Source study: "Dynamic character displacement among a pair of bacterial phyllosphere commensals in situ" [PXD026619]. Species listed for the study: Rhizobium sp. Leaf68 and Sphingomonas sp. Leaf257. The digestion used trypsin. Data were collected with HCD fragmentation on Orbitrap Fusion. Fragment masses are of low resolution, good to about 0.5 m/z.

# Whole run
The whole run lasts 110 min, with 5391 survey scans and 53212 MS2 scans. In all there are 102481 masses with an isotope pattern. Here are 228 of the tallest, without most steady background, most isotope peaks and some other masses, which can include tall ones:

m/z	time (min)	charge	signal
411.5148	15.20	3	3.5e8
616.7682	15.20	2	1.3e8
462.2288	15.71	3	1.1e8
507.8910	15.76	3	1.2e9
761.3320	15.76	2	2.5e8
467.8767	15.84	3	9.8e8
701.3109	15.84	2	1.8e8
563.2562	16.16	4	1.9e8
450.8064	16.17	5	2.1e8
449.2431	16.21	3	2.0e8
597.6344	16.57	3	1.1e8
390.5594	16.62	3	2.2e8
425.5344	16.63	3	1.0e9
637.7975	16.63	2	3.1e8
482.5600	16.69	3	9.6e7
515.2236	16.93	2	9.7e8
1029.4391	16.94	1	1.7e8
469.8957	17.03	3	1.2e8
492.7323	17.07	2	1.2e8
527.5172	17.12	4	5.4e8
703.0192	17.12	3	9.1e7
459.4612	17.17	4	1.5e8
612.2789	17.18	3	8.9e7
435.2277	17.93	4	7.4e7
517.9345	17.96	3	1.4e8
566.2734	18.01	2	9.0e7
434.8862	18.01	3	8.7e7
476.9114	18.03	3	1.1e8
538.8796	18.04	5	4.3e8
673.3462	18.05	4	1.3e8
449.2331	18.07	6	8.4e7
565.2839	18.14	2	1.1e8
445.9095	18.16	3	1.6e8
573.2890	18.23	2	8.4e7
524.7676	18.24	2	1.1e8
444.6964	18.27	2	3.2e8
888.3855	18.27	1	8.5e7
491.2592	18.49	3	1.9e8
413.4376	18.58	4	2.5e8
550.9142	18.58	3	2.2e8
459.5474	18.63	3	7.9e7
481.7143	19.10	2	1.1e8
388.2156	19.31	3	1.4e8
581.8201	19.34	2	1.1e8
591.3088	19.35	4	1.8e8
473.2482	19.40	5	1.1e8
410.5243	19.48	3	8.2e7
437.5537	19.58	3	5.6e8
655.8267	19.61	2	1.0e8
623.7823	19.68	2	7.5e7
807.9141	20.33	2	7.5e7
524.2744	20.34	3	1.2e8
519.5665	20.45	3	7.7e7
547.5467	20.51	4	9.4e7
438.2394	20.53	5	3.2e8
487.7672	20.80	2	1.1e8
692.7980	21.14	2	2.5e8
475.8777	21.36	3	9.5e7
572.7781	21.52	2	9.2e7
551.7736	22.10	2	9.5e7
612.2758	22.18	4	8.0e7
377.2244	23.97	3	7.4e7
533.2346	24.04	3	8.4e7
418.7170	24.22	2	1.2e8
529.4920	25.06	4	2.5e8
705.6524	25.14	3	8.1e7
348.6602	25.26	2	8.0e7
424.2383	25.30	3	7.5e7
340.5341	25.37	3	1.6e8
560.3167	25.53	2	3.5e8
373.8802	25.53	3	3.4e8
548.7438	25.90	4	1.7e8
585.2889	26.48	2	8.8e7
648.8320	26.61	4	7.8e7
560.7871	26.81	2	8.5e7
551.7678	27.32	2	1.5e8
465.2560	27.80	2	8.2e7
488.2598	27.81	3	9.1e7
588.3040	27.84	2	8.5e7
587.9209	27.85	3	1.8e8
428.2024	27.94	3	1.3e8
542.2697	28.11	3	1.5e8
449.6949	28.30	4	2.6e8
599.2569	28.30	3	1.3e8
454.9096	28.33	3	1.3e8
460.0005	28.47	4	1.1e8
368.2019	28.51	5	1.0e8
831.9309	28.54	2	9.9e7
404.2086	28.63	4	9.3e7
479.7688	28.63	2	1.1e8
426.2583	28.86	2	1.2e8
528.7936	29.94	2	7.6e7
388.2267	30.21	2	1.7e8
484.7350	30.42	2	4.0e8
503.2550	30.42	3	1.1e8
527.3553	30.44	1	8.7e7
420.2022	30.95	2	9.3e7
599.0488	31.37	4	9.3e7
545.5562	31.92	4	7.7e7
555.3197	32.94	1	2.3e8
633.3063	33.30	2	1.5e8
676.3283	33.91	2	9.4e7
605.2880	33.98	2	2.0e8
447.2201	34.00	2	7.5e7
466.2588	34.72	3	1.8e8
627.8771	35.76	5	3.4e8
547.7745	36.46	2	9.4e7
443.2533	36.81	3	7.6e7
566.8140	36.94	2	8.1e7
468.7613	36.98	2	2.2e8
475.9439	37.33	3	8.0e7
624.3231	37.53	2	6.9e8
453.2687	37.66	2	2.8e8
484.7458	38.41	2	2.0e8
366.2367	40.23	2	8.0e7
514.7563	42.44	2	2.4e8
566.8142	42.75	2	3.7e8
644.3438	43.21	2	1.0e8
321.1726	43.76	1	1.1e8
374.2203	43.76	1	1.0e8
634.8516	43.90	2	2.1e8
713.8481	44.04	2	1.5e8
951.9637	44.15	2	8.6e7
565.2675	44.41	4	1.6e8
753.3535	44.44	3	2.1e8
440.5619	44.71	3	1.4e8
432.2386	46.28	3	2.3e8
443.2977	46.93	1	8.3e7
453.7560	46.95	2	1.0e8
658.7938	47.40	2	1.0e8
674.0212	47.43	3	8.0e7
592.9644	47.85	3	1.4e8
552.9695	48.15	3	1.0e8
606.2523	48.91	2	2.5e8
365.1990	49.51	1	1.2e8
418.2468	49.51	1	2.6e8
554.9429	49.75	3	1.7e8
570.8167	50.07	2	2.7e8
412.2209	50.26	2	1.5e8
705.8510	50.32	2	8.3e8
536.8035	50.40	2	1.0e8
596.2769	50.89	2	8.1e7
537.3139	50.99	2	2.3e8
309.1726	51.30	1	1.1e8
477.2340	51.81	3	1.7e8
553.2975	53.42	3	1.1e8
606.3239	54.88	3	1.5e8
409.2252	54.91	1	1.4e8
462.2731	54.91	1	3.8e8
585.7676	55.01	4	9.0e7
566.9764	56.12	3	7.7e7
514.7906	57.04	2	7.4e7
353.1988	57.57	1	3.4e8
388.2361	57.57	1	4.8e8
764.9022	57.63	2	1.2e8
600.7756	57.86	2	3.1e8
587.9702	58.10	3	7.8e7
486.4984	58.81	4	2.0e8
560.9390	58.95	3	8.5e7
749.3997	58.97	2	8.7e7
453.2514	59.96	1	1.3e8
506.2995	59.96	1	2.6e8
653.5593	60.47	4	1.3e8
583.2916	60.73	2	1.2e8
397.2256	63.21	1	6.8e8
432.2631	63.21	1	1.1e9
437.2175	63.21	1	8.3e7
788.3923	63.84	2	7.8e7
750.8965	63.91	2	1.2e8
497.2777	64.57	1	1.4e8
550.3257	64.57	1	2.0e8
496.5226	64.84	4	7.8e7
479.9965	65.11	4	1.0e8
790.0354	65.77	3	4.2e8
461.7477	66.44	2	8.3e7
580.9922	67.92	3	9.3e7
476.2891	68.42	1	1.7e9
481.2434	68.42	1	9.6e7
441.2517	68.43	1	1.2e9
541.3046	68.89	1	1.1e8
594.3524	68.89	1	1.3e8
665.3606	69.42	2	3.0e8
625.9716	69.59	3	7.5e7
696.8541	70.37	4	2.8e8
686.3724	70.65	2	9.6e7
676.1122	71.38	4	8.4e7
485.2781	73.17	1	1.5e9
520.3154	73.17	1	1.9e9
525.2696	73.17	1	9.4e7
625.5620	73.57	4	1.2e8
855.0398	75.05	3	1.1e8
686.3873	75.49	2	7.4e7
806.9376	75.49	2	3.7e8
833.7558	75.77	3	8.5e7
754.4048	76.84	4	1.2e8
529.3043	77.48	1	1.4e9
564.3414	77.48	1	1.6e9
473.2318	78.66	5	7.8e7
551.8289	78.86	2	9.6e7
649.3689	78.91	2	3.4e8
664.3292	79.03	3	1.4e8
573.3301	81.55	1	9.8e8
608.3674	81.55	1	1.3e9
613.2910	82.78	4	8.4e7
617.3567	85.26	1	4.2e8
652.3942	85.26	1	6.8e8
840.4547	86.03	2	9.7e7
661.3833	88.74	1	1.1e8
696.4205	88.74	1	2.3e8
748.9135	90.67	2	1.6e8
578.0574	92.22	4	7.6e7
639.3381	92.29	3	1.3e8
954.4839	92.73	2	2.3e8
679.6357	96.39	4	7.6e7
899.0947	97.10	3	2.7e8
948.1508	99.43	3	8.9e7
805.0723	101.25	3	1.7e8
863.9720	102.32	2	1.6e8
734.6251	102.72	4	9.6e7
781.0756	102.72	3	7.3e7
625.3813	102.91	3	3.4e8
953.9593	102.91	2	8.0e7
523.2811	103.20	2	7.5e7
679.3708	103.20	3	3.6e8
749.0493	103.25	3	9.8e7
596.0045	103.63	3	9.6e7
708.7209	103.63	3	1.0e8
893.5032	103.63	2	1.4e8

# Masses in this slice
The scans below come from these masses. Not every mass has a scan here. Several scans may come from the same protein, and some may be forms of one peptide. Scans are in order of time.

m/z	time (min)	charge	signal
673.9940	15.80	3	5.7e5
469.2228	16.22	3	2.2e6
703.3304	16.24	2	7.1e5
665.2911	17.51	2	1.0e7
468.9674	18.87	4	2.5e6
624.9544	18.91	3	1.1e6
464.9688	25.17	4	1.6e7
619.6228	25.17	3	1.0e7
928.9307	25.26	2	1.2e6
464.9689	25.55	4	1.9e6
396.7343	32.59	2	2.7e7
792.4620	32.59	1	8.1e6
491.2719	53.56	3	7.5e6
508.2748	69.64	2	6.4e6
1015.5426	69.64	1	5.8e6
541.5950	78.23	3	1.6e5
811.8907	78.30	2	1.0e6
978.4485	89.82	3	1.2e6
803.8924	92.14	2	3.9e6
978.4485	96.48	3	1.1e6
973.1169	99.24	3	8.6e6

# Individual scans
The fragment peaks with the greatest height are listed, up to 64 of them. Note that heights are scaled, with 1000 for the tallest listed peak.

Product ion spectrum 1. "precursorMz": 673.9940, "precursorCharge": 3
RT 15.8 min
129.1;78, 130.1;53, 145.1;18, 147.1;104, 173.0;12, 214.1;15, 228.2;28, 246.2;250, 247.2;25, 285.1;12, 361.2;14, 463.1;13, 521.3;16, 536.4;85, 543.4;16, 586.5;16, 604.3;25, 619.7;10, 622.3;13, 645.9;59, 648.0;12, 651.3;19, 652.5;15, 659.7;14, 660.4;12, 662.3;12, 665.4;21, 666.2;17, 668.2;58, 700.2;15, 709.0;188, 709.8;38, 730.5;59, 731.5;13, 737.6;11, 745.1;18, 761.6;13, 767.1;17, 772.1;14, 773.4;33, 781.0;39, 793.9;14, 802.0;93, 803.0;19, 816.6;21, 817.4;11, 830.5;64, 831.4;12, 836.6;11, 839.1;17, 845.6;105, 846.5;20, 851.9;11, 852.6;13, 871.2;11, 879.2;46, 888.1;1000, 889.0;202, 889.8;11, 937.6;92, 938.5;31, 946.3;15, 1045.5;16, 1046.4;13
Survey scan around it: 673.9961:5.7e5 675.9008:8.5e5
Assignment: ATATGGRDGAARSEDGSVDVK (prob. 99%)
Protein: Organic hydroperoxide resistance protein (HKX05_00075, A0A147HX37, Sphingomonas sanguinis)
Annotated peaks: y1 +K 147.1 | y2 +V 246.2 | y6 604.3 | y13(2+) 645.9 | b8 730.5 | b15(2+) 709.0 | b17(2+) +GS 781.0 | b19(2+) +VD 888.1 | b20(2+) +V 937.6 | y1-18 129.1 | y2-18 228.2 | precursor-18(3+) 668.2 | b8 13C 731.5

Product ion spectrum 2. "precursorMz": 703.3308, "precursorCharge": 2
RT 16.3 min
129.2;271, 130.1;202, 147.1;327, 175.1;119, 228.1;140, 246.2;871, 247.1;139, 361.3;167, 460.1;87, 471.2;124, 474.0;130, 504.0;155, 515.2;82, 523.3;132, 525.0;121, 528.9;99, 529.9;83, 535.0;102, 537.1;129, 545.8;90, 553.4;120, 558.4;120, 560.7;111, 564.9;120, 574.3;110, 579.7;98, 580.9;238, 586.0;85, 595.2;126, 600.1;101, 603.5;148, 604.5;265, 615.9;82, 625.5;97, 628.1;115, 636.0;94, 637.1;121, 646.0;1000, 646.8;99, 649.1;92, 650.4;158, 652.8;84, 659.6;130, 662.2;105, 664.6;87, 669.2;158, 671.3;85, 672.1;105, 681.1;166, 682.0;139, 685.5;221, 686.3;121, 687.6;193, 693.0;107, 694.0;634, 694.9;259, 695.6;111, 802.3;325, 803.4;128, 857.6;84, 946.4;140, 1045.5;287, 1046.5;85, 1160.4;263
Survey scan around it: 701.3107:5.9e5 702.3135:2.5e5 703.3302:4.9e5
Compared with scan 1, the neutral mass is about 614.31 Da lighter. The peaks in common include scan 1's y1, y2, y6 and y13(2+).
Assignment: DGAARSEDGSVDVK (prob. 99%)
Protein: Organic hydroperoxide resistance protein (HKX05_00075, A0A147HX37, Sphingomonas sanguinis)
Annotated peaks: y1 +K 147.1 | y2 +V 246.2 | y3 +D 361.3 | y6 +GSV 604.5 | y13(2+) 646.0 | b5 471.2 | b6 +S 558.4 | b8 +ED 802.3 | b10 +GS 946.4 | b11 +V 1045.5 | b12 +D 1160.4 | y1-18 129.2 | precursor-18(2+) 694.0 | b8 13C 803.4 | b11 13C 1046.5

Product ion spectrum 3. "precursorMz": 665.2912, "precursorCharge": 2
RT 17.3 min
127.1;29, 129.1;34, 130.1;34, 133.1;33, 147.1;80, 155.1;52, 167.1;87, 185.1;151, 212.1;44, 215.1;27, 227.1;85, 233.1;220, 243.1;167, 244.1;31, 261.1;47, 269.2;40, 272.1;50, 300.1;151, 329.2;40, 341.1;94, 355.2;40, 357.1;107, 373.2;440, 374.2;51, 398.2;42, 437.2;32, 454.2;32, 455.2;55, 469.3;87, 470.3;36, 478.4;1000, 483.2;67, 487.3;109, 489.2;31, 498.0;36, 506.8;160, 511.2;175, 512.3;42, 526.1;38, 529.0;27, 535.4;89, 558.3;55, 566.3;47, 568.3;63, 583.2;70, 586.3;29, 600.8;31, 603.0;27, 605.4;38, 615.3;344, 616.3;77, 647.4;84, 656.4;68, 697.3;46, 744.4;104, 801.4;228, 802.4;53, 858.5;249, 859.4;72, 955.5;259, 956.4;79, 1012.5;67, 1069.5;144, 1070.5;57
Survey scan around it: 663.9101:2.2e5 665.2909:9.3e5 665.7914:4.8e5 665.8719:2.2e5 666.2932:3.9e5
Assignment: EMGGPGGEGANPEK (prob. 99%)
Protein: Organic hydroperoxide resistance protein (HKX05_00075, A0A147HX37, Sphingomonas sanguinis)
Annotated peaks: y1 +K 147.1 | y3 +PE 373.2 | y4 +N 487.3 | y5 +A 558.3 | y6 +G 615.3 | y7 +E 744.4 | y8 +G 801.4 | y9 +G 858.5 | y10 +P 955.5 | y10(2+) 478.4 | y11 +G 1012.5 | y11(2+) 506.8 | y12 +G 1069.5 | y12(2+) 535.4 | y13(2+) +M 600.8 | b2 +EM 261.1 | b7 586.3 | y1-18 129.1 | y3-18 355.2 | b2-18 243.1 | b3-18 300.1 | b4-18 357.1 | b5-18 454.2 | b6-18 511.2 | b7-18 568.3 | b8-18 697.3 | a2 233.1 | y4-18 or y10-18(2+) 469.3 | precursor-18(2+) 656.4 | y3 13C 374.2 | b6-18 13C 512.3 | y6 13C 616.3 | y8 13C 802.4 | y9 13C 859.4 | y10 13C 956.4 | y12 13C 1070.5

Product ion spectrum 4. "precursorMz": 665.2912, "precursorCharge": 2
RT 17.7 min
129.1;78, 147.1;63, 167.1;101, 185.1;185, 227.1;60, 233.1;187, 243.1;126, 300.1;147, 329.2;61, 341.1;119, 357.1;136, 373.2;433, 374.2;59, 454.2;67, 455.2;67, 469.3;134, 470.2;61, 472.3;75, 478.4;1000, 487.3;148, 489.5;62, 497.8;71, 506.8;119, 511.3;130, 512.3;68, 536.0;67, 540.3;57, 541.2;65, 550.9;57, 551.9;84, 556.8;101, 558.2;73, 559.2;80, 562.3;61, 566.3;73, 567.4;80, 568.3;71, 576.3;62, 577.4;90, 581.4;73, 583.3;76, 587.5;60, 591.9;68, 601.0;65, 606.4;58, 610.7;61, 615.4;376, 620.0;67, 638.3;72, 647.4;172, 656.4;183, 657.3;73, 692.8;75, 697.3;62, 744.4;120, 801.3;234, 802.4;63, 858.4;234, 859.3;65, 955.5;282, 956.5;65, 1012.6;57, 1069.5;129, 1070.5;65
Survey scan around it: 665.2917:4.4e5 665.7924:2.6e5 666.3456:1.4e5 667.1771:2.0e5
The same precursor as scan 3 and at about the same time. Recurring here: scan 3's y7, y8, y9, y10, y10(2+), y11, y11(2+) and y12.
Assignment: EMGGPGGEGANPEK (prob. 99%)
Protein: Organic hydroperoxide resistance protein (HKX05_00075, A0A147HX37, Sphingomonas sanguinis)
Annotated peaks: y1 +K 147.1 | y3 +PE 373.2 | y4 +N 487.3 | y6 +GA 615.4 | y7 +E 744.4 | y8 +G 801.3 | y9 +G 858.4 | y10 +P 955.5 | y10(2+) 478.4 | y11 +G 1012.6 | y11(2+) 506.8 | y12 +G 1069.5 | b5 472.3 | y1-18 129.1 | y5-18 540.3 | b2-18 243.1 | b3-18 300.1 | b4-18 357.1 | b5-18 454.2 | b6-18 511.3 | b8-18 697.3 | a2 233.1 | y4-18 or y10-18(2+) 469.3 | precursor-18(2+) 656.4 | y3 13C 374.2 | y8 13C 802.4 | y9 13C 859.3 | y10 13C 956.5 | y12 13C 1070.5

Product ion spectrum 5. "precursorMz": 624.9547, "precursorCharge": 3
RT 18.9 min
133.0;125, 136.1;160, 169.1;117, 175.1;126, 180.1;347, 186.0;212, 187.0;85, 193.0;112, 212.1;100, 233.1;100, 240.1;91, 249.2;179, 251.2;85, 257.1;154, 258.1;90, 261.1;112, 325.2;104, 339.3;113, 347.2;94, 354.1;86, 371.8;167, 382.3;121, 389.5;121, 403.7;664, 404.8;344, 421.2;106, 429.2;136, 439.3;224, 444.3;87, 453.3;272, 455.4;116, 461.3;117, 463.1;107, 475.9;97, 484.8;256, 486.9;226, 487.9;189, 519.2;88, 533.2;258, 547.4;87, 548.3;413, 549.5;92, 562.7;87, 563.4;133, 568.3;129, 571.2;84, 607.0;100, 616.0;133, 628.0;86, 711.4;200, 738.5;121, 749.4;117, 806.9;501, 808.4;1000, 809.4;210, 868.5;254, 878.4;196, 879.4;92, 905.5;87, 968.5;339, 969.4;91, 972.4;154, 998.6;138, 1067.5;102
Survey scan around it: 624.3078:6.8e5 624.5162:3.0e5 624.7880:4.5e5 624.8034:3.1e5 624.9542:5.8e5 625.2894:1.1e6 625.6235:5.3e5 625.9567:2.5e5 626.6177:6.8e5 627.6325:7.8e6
Assignment: LM[+15.9949]HAAHQ[+0.9840]VC[+57.0215]PYSNATR (prob. 95%)
Protein: Organic hydroperoxide resistance protein (HKX05_00075, A0A147HX37, Sphingomonas sanguinis)
Annotated peaks: y1 +R 175.1 | y3 +AT 347.2 | y4 +N 461.3 | y5 +S 548.3 | y6 +Y 711.4 | y7 +P 808.4 | y8 +C[+57.0215] 968.5 | y8(2+) 484.8 | y9 +V 1067.5 | y13(2+) 738.5 | y14(2+) +H 806.9 | b2 +LM[+15.9949] 261.1 | b6(2+) 339.3 | b7(2+) +Q[+0.9840] 403.7 | b8 +V 905.5 | b8(2+) 453.3 | a2 233.1 | b8-18(2+) or y4-17 444.3 | Y immonium 136.1 | y7 13C 809.4 | y8 13C 969.4

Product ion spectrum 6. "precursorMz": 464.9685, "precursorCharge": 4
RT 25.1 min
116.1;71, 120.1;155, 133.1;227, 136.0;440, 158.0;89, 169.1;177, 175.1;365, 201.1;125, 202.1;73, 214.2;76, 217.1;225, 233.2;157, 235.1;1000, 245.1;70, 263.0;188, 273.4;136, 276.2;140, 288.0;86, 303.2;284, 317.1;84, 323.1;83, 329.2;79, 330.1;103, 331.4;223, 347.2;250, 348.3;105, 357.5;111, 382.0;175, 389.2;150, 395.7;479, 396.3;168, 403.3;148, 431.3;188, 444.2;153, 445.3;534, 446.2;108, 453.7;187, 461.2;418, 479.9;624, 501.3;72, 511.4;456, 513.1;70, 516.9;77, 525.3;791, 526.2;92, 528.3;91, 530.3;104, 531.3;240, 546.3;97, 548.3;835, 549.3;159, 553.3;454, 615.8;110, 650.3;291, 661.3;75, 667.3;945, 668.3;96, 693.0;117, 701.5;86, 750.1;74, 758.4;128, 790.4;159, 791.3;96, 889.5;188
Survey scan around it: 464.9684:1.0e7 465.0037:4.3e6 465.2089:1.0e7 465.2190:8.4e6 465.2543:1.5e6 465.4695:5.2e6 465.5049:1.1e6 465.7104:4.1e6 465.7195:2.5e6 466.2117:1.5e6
Against scan 5, this peptide measures about 16.00 Da lighter. Shared peaks include that scan's y1, y3, y4 and y5. Moved by the same mass, divided by the ion's charge: that scan's b2 to 245.1, b6(2+) to 331.4, b7(2+) to 395.7, b8 to 889.5, b8(2+) to 445.3.
Assignment: LMHAAHQ[+0.9840]VC[+57.0215]PYSNATR (prob. 98%)
Protein: Organic hydroperoxide resistance protein (HKX05_00075, A0A147HX37, Sphingomonas sanguinis)
Annotated peaks: y1 +R 175.1 | y2 +T 276.2 | y3 +A 347.2 | y4 +N 461.2 | y5 +S 548.3 | y11(2+) 667.3 | b2 +LM 245.1 | b6 661.3 | b6(2+) 331.4 | b7 +Q[+0.9840] 790.4 | b7(2+) 395.7 | b8 +V 889.5 | b8(2+) 445.3 | b9(2+) +C[+57.0215] 525.3 | y1-17 158.0 | y3-18 329.2 | y3-17 330.1 | y4-17 444.2 | y5-18 530.3 | y5-17 531.3 | a2 217.1 | Y immonium 136.0 | y5 13C 549.3

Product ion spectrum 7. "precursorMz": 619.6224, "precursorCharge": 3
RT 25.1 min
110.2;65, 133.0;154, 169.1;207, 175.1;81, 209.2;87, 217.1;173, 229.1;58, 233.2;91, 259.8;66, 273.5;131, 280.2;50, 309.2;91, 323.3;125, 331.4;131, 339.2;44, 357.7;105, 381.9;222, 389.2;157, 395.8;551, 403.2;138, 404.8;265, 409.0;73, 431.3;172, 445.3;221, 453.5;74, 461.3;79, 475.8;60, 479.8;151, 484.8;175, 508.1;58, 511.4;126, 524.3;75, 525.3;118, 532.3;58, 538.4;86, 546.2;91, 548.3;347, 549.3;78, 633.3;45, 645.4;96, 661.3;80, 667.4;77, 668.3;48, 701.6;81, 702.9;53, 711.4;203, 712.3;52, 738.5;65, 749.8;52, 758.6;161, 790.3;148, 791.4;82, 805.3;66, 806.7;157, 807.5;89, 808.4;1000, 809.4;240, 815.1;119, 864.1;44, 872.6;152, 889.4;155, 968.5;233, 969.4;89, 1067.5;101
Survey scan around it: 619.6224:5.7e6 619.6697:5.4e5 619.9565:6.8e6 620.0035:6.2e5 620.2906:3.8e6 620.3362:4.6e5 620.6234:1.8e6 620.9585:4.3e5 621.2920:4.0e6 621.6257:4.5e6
The same neutral mass as scan 6, in a different charge state and at about the same time. The peaks in common include scan 6's b6(2+), b7, b7(2+), b8, y1, y4, y5 and y11(2+).
Assignment: LMHAAHQ[+0.9840]VC[+57.0215]PYSNATR (prob. 98%)
Protein: Organic hydroperoxide resistance protein (HKX05_00075, A0A147HX37, Sphingomonas sanguinis)
Annotated peaks: y1 +R 175.1 | y4 +NAT 461.3 | y5 +S 548.3 | y6 +Y 711.4 | y7 +P 808.4 | y7(2+) 404.8 | y8 +C[+57.0215] 968.5 | y8(2+) 484.8 | y9 +V 1067.5 | y11(2+) +HQ[+0.9840] 667.4 | y12(2+) +A 702.9 | y13(2+) +A 738.5 | y14(3+) +H 538.4 | y15(2+) +M 872.6 | b5 524.3 | b6 +H 661.3 | b6(2+) 331.4 | b7 +Q[+0.9840] 790.3 | b7(2+) 395.8 | b8 +V 889.4 | y8-18(2+) 475.8 | a2 217.1 | a6 633.3 | b8(2+) or y11(3+) 445.3 | b9(2+) or y9-18(2+) 525.3 | y5 13C 549.3 | y6 13C 712.3 | y7 13C 809.4 | y8 13C 969.4

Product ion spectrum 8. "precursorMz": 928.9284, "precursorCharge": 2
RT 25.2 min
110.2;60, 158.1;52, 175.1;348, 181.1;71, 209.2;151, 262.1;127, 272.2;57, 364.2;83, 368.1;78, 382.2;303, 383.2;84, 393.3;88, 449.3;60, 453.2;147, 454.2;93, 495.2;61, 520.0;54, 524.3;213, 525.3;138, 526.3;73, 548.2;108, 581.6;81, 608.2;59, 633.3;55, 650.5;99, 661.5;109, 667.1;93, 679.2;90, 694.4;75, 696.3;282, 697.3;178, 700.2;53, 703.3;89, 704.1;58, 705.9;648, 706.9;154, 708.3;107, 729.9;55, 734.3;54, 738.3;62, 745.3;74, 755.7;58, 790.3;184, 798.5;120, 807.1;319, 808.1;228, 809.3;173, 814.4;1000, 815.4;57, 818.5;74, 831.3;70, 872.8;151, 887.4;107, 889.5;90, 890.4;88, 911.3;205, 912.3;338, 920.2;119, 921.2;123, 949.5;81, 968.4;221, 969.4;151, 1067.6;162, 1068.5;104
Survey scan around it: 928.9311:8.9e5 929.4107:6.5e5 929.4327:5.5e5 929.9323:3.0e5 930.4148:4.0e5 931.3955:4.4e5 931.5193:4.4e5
Same neutral mass as scan 6, in a different charge state and at about the same time. Recurring here: that scan's b6, b7, b8, y1 and y5.
Assignment: LMHAAHQ[+0.9840]VC[+57.0215]PYSNATR (prob. 98%)
Protein: Organic hydroperoxide resistance protein (HKX05_00075, A0A147HX37, Sphingomonas sanguinis)
Annotated peaks: y1 +R 175.1 | y5 548.2 | y8 +C[+57.0215]PY 968.4 | y9 +V 1067.6 | y13(2+) 738.3 | y14(2+) +H 807.1 | b3 +LMH 382.2 | b4 +A 453.2 | b5 +A 524.3 | b6 +H 661.5 | b7 +Q[+0.9840] 790.3 | b8 +V 889.5 | y1-17 158.1 | b3-18 364.2 | a6 633.3 | precursor-18(2+) 920.2 | H immonium 110.2 | b3 13C 383.2 | y8 13C 969.4 | y9 13C 1068.5

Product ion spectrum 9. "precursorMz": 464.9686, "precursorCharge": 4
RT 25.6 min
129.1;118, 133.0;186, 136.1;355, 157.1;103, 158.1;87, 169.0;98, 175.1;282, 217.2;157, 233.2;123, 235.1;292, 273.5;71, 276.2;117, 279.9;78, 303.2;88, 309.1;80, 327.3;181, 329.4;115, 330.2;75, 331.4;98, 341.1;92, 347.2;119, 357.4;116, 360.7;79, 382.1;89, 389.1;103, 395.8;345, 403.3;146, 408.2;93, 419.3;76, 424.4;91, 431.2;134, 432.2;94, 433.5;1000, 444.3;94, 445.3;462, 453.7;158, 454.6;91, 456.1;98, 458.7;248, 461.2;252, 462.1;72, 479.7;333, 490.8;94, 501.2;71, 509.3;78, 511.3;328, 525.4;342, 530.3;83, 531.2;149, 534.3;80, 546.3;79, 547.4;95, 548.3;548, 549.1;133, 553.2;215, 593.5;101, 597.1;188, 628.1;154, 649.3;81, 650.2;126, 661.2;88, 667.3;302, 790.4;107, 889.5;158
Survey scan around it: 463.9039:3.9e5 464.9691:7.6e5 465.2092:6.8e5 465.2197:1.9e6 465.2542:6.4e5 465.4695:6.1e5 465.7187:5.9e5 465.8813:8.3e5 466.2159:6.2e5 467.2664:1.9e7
The same neutral mass as scan 7, at another charge and at about the same time. Recurring here: that scan's b6(2+), b7, b7(2+), b8, y1, y4, y5 and y11(2+).
Assignment: LMHAAHQ[+0.9840]VC[+57.0215]PYSNATR (prob. 98%)
Protein: Organic hydroperoxide resistance protein (HKX05_00075, A0A147HX37, Sphingomonas sanguinis)
Annotated peaks: y1 +R 175.1 | y2 +T 276.2 | y3 +A 347.2 | y4 +N 461.2 | y5 +S 548.3 | y9(2+) 534.3 | y11(2+) +HQ[+0.9840] 667.3 | b3 +LMH 382.1 | b6(2+) +AAH 331.4 | b7 +Q[+0.9840] 790.4 | b7(2+) 395.8 | b8 +V 889.5 | b8(2+) 445.3 | b9(2+) +C[+57.0215] 525.4 | y1-18 157.1 | y4-17 444.3 | y5-18 530.3 | y5-17 531.2 | a2 217.2 | Y immonium 136.1 | y4 13C 462.1

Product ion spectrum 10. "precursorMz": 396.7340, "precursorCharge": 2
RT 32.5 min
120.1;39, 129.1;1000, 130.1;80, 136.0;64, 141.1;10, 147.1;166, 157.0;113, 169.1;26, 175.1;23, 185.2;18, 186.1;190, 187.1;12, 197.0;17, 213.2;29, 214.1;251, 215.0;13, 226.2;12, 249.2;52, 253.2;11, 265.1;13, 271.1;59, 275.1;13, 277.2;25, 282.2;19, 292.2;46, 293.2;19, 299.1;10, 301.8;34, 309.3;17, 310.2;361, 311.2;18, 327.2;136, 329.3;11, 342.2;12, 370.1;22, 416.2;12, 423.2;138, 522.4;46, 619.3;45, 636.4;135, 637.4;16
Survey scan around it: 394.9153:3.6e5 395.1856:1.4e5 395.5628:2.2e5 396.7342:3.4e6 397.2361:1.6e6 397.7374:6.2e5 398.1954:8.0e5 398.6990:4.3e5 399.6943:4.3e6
Assignment: GVNVIYK (prob. 99%)
Protein: Organic hydroperoxide resistance protein (HKX05_00075, A0A147HX37, Sphingomonas sanguinis)
Annotated peaks: y1 +K 147.1 | y2 +Y 310.2 | y3 +I 423.2 | y4 +V 522.4 | y5 +N 636.4 | b2 +GV 157.0 | b3 +N 271.1 | b4 +V 370.1 | y2-18 292.2 | y5-17 619.3 | a2 129.1 | Y immonium 136.0 | y5 13C 637.4

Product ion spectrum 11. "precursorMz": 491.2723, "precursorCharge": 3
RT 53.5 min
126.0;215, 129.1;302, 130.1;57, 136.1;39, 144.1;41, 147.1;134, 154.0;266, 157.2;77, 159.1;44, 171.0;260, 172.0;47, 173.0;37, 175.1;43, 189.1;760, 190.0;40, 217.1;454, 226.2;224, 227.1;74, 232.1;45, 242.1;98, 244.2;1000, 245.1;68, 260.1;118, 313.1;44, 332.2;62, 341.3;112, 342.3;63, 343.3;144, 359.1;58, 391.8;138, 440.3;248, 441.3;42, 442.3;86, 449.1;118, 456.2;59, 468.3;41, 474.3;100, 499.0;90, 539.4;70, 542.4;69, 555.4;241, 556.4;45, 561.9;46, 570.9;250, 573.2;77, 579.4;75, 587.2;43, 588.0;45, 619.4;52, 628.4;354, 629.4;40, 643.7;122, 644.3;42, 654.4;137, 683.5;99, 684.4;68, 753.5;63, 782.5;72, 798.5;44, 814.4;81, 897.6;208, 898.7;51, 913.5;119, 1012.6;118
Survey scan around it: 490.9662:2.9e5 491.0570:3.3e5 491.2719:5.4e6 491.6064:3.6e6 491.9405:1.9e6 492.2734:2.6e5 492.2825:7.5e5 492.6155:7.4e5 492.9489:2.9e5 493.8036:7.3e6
Assignment: SEDGSVDVKLVVPK (prob. 99%)
Protein: Organic hydroperoxide resistance protein (HKX05_00075, A0A147HX37, Sphingomonas sanguinis)
Annotated peaks: y1 +K 147.1 | y2 +P 244.2 | y3 +V 343.3 | y4 +V 442.3 | y5 +L 555.4 | y6 +K 683.5 | y7 +V 782.5 | y7(2+) 391.8 | y8 +D 897.6 | y8(2+) 449.1 | y9(2+) +V 499.0 | y10(2+) +S 542.4 | y11(2+) +G 570.9 | y12(2+) +D 628.4 | b2 +SE 217.1 | b3 +D 332.2 | y1-18 129.1 | y2-18 226.2 | y8-18(2+) 440.3 | y11-18(2+) 561.9 | b13-18(2+) 654.4 | a2 189.1 | y5 13C 556.4 | y8 13C 898.7

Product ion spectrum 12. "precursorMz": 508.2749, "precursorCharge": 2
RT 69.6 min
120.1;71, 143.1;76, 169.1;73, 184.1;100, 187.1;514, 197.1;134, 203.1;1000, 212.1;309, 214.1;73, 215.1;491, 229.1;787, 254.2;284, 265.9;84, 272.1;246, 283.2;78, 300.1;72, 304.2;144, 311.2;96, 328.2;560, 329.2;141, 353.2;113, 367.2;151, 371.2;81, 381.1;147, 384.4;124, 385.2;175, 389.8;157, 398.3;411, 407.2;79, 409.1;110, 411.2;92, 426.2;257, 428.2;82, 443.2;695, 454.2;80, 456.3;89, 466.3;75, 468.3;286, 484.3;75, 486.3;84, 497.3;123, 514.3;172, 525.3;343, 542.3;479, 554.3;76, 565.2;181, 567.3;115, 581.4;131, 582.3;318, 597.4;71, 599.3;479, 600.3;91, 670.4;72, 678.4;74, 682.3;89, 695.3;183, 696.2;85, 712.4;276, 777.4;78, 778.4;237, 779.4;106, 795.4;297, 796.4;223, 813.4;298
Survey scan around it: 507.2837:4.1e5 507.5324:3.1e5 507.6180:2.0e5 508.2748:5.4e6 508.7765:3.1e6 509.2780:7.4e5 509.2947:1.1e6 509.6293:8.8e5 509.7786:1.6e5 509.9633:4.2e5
Assignment: NNVDVGLTLA (prob. 99%)
Protein: a variant or close relative of Organic hydroperoxide resistance protein (HKX05_00075, A0A147HX37, Sphingomonas sanguinis)
Annotated peaks: y2 +LA 203.1 | y3 +T 304.2 | b2 +NN 229.1 | b3 +V 328.2 | b4 +D 443.2 | b5 +V 542.3 | b6 +G 599.3 | b7 +L 712.4 | b8 +T 813.4 | y5-18 456.3 | y7-18 670.4 | b2-17 212.1 | b3-17 311.2 | b4-17 426.2 | b5-17 525.3 | b6-18 581.4 | b6-17 582.3 | b7-17 695.3 | b8-18 795.4 | a3 300.1 | a5 514.3 | b6 13C 600.3 | b7-17 13C 696.2

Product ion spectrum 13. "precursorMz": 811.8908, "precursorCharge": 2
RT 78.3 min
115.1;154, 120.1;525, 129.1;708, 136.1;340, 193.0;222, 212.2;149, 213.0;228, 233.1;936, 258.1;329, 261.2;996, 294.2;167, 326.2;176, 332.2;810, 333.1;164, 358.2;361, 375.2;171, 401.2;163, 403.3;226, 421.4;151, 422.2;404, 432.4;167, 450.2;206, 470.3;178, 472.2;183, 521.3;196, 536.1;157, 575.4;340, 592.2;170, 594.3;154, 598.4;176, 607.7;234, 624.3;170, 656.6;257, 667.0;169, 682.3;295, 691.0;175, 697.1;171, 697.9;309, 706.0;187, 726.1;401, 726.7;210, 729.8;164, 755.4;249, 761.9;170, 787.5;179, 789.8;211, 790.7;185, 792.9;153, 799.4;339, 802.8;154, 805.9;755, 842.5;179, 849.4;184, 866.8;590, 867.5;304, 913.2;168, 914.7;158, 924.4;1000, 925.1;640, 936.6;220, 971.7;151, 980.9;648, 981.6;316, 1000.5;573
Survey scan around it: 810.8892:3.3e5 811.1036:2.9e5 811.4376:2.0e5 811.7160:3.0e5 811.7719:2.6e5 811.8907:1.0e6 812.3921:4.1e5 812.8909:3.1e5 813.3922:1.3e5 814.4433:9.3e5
Assignment: LFAAGYSAC[+57.0215]FLGAM[+15.9949]K (prob. 99%)
Protein: Organic hydroperoxide resistance protein (HKX05_00075, A0A147HX37, Sphingomonas sanguinis)
Annotated peaks: y2 +M[+15.9949]K 294.2 | y4 +GA 422.2 | y7 +C[+57.0215]FL 842.5 | y9 +SA 1000.5 | y14(2+) 755.4 | b2 +LF 261.2 | b3 +A 332.2 | b4 +A 403.3 | y1-18 129.1 | a2 233.1 | a4 375.2 | y6 or y13(2+) 682.3 | precursor-18(2+) 802.8 | F immonium 120.1 | Y immonium 136.1

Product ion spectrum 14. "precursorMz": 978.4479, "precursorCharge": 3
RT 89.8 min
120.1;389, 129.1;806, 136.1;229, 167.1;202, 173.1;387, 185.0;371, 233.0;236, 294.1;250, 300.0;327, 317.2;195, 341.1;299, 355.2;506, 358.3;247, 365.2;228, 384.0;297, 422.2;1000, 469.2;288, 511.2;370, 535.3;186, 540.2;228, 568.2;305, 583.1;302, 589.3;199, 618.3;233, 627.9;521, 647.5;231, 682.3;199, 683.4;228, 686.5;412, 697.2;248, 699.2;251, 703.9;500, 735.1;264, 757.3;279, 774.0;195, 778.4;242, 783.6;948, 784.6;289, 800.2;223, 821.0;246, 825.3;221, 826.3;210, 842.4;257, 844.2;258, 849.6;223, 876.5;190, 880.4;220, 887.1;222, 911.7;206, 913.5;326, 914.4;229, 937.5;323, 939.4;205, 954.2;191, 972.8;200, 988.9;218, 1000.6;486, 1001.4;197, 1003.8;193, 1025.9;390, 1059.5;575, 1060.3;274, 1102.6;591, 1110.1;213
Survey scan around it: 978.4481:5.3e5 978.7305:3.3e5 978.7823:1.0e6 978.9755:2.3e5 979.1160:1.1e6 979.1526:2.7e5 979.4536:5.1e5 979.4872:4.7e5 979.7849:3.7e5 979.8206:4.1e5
Against scan 13, this peptide measures about 1310.55 Da heavier. Shared peaks include scan 13's y2, y4, y7 and y9.
Assignment: EMGGPGGEGANPEKLFAAGYSAC[+57.0215]FLGAM[+15.9949]K (prob. 90%)
Protein: Organic hydroperoxide resistance protein (HKX05_00075, A0A147HX37, Sphingomonas sanguinis)
Annotated peaks: y2 +M[+15.9949]K 294.1 | y3 +A 365.2 | y4 +G 422.2 | y5 +L 535.3 | y6 +F 682.3 | y7 +C[+57.0215] 842.4 | y8 +A 913.5 | y9 +S 1000.6 | y18(2+) 988.9 | y21(2+) +GAN 1110.1 | y22(3+) +E 783.6 | y1-18 129.1 | b6-18 511.2 | b7-18 568.2 | b8-18 697.2 | b11-18 939.4 | b14-18(2+) 647.5 | b15-18(2+) 703.9 | a2 233.0 | b10-18 or y7-17 825.3 | precursor-18(3+) 972.8 | F immonium 120.1 | Y immonium 136.1 | y8 13C 914.4 | y9 13C 1001.4

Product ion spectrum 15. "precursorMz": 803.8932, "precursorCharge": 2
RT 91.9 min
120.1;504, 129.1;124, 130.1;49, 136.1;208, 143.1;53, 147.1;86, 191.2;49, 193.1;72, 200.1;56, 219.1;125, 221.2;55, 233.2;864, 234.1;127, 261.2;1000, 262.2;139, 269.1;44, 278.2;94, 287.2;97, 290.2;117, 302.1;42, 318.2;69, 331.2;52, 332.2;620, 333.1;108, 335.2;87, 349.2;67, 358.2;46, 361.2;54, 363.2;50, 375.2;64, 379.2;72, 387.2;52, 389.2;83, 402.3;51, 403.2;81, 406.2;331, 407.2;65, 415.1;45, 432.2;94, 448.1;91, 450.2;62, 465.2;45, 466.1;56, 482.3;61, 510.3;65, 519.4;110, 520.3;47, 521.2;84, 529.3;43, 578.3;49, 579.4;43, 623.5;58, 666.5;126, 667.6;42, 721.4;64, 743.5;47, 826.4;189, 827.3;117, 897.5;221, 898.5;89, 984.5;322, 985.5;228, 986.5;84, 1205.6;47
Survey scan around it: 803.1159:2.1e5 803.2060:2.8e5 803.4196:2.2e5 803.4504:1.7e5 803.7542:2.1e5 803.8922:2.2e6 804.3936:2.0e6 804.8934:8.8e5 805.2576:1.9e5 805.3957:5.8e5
Against scan 13, the neutral mass is about 16.00 Da lighter. Shared peaks include that scan's b2, b3 and b4. Shifted by that mass: that scan's y2 to 278.2, y4 to 406.2, y7 to 826.4, y9 to 984.5.
Assignment: LFAAGYSAC[+57.0215]FLGAMK (prob. 99%)
Protein: Organic hydroperoxide resistance protein (HKX05_00075, A0A147HX37, Sphingomonas sanguinis)
Annotated peaks: y1 +K 147.1 | y2 +M 278.2 | y3 +A 349.2 | y4 +G 406.2 | y5 +L 519.4 | y6 +F 666.5 | y7 +C[+57.0215] 826.4 | y8 +A 897.5 | y9 +S 984.5 | b2 +LF 261.2 | b3 +A 332.2 | b4 +A 403.2 | b6 +GY 623.5 | y1-18 129.1 | y3-18 331.2 | y4-17 389.2 | a2 233.2 | a4 375.2 | a5 432.2 | F immonium 120.1 | Y immonium 136.1 | y4 13C 407.2 | y5 13C 520.3 | y6 13C 667.6 | y7 13C 827.3 | y8 13C 898.5 | y9 13C 985.5

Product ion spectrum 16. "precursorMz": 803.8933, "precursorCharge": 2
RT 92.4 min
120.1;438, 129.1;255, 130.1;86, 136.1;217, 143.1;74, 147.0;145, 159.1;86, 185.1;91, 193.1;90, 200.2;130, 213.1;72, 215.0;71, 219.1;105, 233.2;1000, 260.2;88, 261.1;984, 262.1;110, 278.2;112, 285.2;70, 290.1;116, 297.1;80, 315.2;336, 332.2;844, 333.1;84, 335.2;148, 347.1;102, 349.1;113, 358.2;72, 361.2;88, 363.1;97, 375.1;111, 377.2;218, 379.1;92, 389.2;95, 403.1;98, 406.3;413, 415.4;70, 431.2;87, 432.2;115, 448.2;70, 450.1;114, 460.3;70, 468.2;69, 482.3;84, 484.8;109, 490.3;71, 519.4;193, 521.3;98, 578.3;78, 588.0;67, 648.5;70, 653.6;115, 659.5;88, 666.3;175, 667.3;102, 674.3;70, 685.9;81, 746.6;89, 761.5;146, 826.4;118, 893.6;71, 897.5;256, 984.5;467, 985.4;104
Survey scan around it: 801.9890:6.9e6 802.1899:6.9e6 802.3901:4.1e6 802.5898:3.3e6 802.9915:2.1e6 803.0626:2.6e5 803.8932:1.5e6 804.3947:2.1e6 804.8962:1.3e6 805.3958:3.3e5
Same precursor as scan 15 and at about the same time. Recurring here: scan 15's y2, y3, y4, y5, y6, y7, y8 and y9.
Assignment: LFAAGYSAC[+57.0215]FLGAMK (prob. 99%)
Protein: Organic hydroperoxide resistance protein (HKX05_00075, A0A147HX37, Sphingomonas sanguinis)
Annotated peaks: y1 +K 147.0 | y2 +M 278.2 | y3 +A 349.1 | y4 +G 406.3 | y5 +L 519.4 | y6 +F 666.3 | y7 +C[+57.0215] 826.4 | y8 +A 897.5 | y9 +S 984.5 | b2 +LF 261.1 | b3 +A 332.2 | b4 +A 403.1 | b5 +G 460.3 | y1-18 129.1 | y2-18 260.2 | y4-17 389.2 | y6-18 648.5 | a2 233.2 | a4 375.1 | a5 432.2 | F immonium 120.1 | Y immonium 136.1 | y9 13C 985.4

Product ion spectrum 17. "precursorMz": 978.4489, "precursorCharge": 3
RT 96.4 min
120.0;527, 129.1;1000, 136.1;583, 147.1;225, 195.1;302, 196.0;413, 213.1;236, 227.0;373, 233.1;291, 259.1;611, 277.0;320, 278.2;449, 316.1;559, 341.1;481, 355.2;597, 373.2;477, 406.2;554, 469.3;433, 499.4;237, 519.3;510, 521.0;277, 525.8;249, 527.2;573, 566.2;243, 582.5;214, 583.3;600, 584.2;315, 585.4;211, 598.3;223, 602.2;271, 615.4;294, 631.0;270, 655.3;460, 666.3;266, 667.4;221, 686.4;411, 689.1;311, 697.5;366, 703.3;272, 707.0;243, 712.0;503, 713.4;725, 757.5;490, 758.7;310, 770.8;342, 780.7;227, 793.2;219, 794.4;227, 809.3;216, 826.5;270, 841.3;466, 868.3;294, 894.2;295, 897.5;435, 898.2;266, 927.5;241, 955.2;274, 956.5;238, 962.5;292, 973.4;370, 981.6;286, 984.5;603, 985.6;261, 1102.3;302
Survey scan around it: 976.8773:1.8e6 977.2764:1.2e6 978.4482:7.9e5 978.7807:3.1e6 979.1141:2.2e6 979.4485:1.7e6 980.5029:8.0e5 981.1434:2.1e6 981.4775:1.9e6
Compared with scan 16, the neutral mass is about 1326.55 Da heavier. Shared peaks include scan 16's y1, y2, y4, y5, y6, y7, y8 and y9.
Assignment: EM[+15.9949]GGPGGEGANPEKLFAAGYSAC[+57.0215]FLGAMK (prob. 99%)
Protein: Organic hydroperoxide resistance protein (HKX05_00075, A0A147HX37, Sphingomonas sanguinis)
Annotated peaks: y1 +K 147.1 | y2 +M 278.2 | y4 +GA 406.2 | y5 +L 519.3 | y6 +F 666.3 | y7 +C[+57.0215] 826.5 | y8 +A 897.5 | y9 +S 984.5 | y16(2+) 868.3 | y21(2+) 1102.3 | b2 +EM[+15.9949] 277.0 | b7 602.2 | b11 973.4 | b16(2+) 794.4 | b19(2+) +AAG 894.2 | y1-18 129.1 | y7-17 809.3 | b2-18 259.1 | b3-18 316.1 | b4-18 373.2 | b6-18 527.2 | a8 703.3 | F immonium 120.0 | Y immonium 136.1 | y9 13C 985.6

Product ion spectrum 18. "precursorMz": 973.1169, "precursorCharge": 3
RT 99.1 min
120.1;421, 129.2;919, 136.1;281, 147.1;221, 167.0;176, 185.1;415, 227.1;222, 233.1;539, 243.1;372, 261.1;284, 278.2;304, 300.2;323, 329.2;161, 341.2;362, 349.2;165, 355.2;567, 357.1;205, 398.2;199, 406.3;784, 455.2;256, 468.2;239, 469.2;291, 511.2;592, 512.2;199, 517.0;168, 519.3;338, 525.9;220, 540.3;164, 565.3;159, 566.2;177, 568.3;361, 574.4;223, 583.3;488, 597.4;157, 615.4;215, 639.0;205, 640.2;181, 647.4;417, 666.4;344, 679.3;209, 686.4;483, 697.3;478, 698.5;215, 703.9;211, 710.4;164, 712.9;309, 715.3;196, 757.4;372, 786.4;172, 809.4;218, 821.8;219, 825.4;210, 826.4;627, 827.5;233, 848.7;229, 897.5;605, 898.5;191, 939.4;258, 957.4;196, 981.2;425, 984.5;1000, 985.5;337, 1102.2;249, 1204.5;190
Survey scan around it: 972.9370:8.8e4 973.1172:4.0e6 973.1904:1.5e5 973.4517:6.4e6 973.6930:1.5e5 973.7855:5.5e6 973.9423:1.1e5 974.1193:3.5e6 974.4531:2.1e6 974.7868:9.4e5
Relative to scan 14, the neutral mass is about 15.99 Da lighter. Moved by the same mass: scan 14's y2 to 278.2, y3 to 349.2, y4 to 406.3, y5 to 519.3, y6 to 666.4.
Assignment: EMGGPGGEGANPEKLFAAGYSAC[+57.0215]FLGAMK (prob. 99%)
Protein: Organic hydroperoxide resistance protein (HKX05_00075, A0A147HX37, Sphingomonas sanguinis)
Annotated peaks: y1 +K 147.1 | y2 +M 278.2 | y3 +A 349.2 | y4 +G 406.3 | y5 +L 519.3 | y6 +F 666.4 | y7 +C[+57.0215] 826.4 | y8 +A 897.5 | y9 +S 984.5 | y10(2+) +Y 574.4 | y11 +G 1204.5 | y18(2+) 981.2 | y21(2+) +GAN 1102.2 | b2 +EM 261.1 | b8 715.3 | b11 +GAN 957.4 | b15(2+) 712.9 | b16(2+) +F 786.4 | b17(2+) +A 821.8 | y1-18 129.2 | y7-17 809.4 | b2-18 243.1 | b3-18 300.2 | b4-18 357.1 | b6-18 511.2 | b7-18 568.3 | b8-18 697.3 | b10-18 825.4 | b11-18 939.4 | b14-18(2+) 647.4 | b15-18(2+) 703.9 | a2 233.1 | b18-18(2+) or y25(3+) 848.7 | F immonium 120.1 | Y immonium 136.1 | b6-18 13C 512.2 | y7 13C 827.5 | y8 13C 898.5 | y9 13C 985.5

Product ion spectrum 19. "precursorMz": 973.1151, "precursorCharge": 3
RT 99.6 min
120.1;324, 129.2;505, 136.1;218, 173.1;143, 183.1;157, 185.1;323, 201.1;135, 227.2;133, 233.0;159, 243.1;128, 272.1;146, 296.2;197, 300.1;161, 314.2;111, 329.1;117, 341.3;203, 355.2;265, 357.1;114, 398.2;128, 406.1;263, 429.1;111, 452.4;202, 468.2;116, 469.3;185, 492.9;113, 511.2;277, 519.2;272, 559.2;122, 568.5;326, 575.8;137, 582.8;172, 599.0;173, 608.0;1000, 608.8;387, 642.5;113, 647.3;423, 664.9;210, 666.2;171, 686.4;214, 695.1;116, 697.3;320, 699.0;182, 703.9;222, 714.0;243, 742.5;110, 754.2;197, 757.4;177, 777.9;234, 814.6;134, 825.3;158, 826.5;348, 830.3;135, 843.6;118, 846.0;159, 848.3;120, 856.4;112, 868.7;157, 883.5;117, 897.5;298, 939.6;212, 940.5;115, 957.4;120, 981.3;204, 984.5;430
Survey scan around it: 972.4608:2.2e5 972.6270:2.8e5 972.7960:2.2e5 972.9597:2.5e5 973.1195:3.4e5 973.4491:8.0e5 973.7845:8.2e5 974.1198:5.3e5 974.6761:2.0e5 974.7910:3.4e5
The same precursor as scan 18 and at about the same time. The peaks in common include that scan's b11, y4, y5, y6, y7, y8, y9 and y18(2+).
Assignment: EMGGPGGEGANPEKLFAAGYSAC[+57.0215]FLGAMK (prob. 90%)
Protein: Organic hydroperoxide resistance protein (HKX05_00075, A0A147HX37, Sphingomonas sanguinis)
Annotated peaks: y4 406.1 | y5 +L 519.2 | y6 +F 666.2 | y7 +C[+57.0215] 826.5 | y8 +A 897.5 | y9 +S 984.5 | y9(2+) 492.9 | y18(2+) 981.3 | b11 957.4 | y1-18 129.2 | b2-18 243.1 | b3-18 300.1 | b4-18 357.1 | b6-18 511.2 | b8-18 697.3 | b9-18 754.2 | b10-18 825.3 | b14-18(2+) 647.3 | a2 233.0 | F immonium 120.1 | Y immonium 136.1

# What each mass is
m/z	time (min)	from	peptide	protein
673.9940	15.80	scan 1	ATATGGRDGAARSEDGSVDVK	Organic hydroperoxide resistance protein (A0A147HX37)
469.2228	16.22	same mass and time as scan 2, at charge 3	DGAARSEDGSVDVK	Organic hydroperoxide resistance protein (A0A147HX37)
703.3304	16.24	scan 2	DGAARSEDGSVDVK	Organic hydroperoxide resistance protein (A0A147HX37)
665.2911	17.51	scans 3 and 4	EMGGPGGEGANPEK	Organic hydroperoxide resistance protein (A0A147HX37)
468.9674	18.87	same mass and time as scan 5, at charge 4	LM[+15.9949]HAAHQ[+0.9840]VC[+57.0215]PYSNATR	Organic hydroperoxide resistance protein (A0A147HX37)
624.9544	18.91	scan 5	LM[+15.9949]HAAHQ[+0.9840]VC[+57.0215]PYSNATR	Organic hydroperoxide resistance protein (A0A147HX37)
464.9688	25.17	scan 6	LMHAAHQ[+0.9840]VC[+57.0215]PYSNATR	Organic hydroperoxide resistance protein (A0A147HX37)
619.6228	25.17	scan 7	LMHAAHQ[+0.9840]VC[+57.0215]PYSNATR	Organic hydroperoxide resistance protein (A0A147HX37)
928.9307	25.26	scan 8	LMHAAHQ[+0.9840]VC[+57.0215]PYSNATR	Organic hydroperoxide resistance protein (A0A147HX37)
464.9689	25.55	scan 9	LMHAAHQ[+0.9840]VC[+57.0215]PYSNATR	Organic hydroperoxide resistance protein (A0A147HX37)
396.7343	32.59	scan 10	GVNVIYK	Organic hydroperoxide resistance protein (A0A147HX37)
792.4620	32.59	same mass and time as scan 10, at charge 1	GVNVIYK	Organic hydroperoxide resistance protein (A0A147HX37)
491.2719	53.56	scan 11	SEDGSVDVKLVVPK	Organic hydroperoxide resistance protein (A0A147HX37)
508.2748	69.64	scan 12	NNVDVGLTLA	a variant or close relative of Organic hydroperoxide resistance protein (A0A147HX37)
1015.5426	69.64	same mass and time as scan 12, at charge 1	NNVDVGLTLA	a variant or close relative of Organic hydroperoxide resistance protein (A0A147HX37)
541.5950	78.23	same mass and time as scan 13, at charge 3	LFAAGYSAC[+57.0215]FLGAM[+15.9949]K	Organic hydroperoxide resistance protein (A0A147HX37)
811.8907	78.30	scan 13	LFAAGYSAC[+57.0215]FLGAM[+15.9949]K	Organic hydroperoxide resistance protein (A0A147HX37)
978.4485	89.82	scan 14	EMGGPGGEGANPEKLFAAGYSAC[+57.0215]FLGAM[+15.9949]K	Organic hydroperoxide resistance protein (A0A147HX37)
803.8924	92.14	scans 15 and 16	LFAAGYSAC[+57.0215]FLGAMK	Organic hydroperoxide resistance protein (A0A147HX37)
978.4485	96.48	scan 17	EM[+15.9949]GGPGGEGANPEKLFAAGYSAC[+57.0215]FLGAMK	Organic hydroperoxide resistance protein (A0A147HX37)
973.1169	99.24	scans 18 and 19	EMGGPGGEGANPEKLFAAGYSAC[+57.0215]FLGAMK	Organic hydroperoxide resistance protein (A0A147HX37)

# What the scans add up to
- Scans 1, 2, 3, 4, 5, 6, 7, 8, 9, 10, 11, 12, 13, 14, 15, 16, 17, 18 and 19: 9 peptides of Organic hydroperoxide resistance protein (HKX05_00075, A0A147HX37, Sphingomonas sanguinis) or of its close relatives.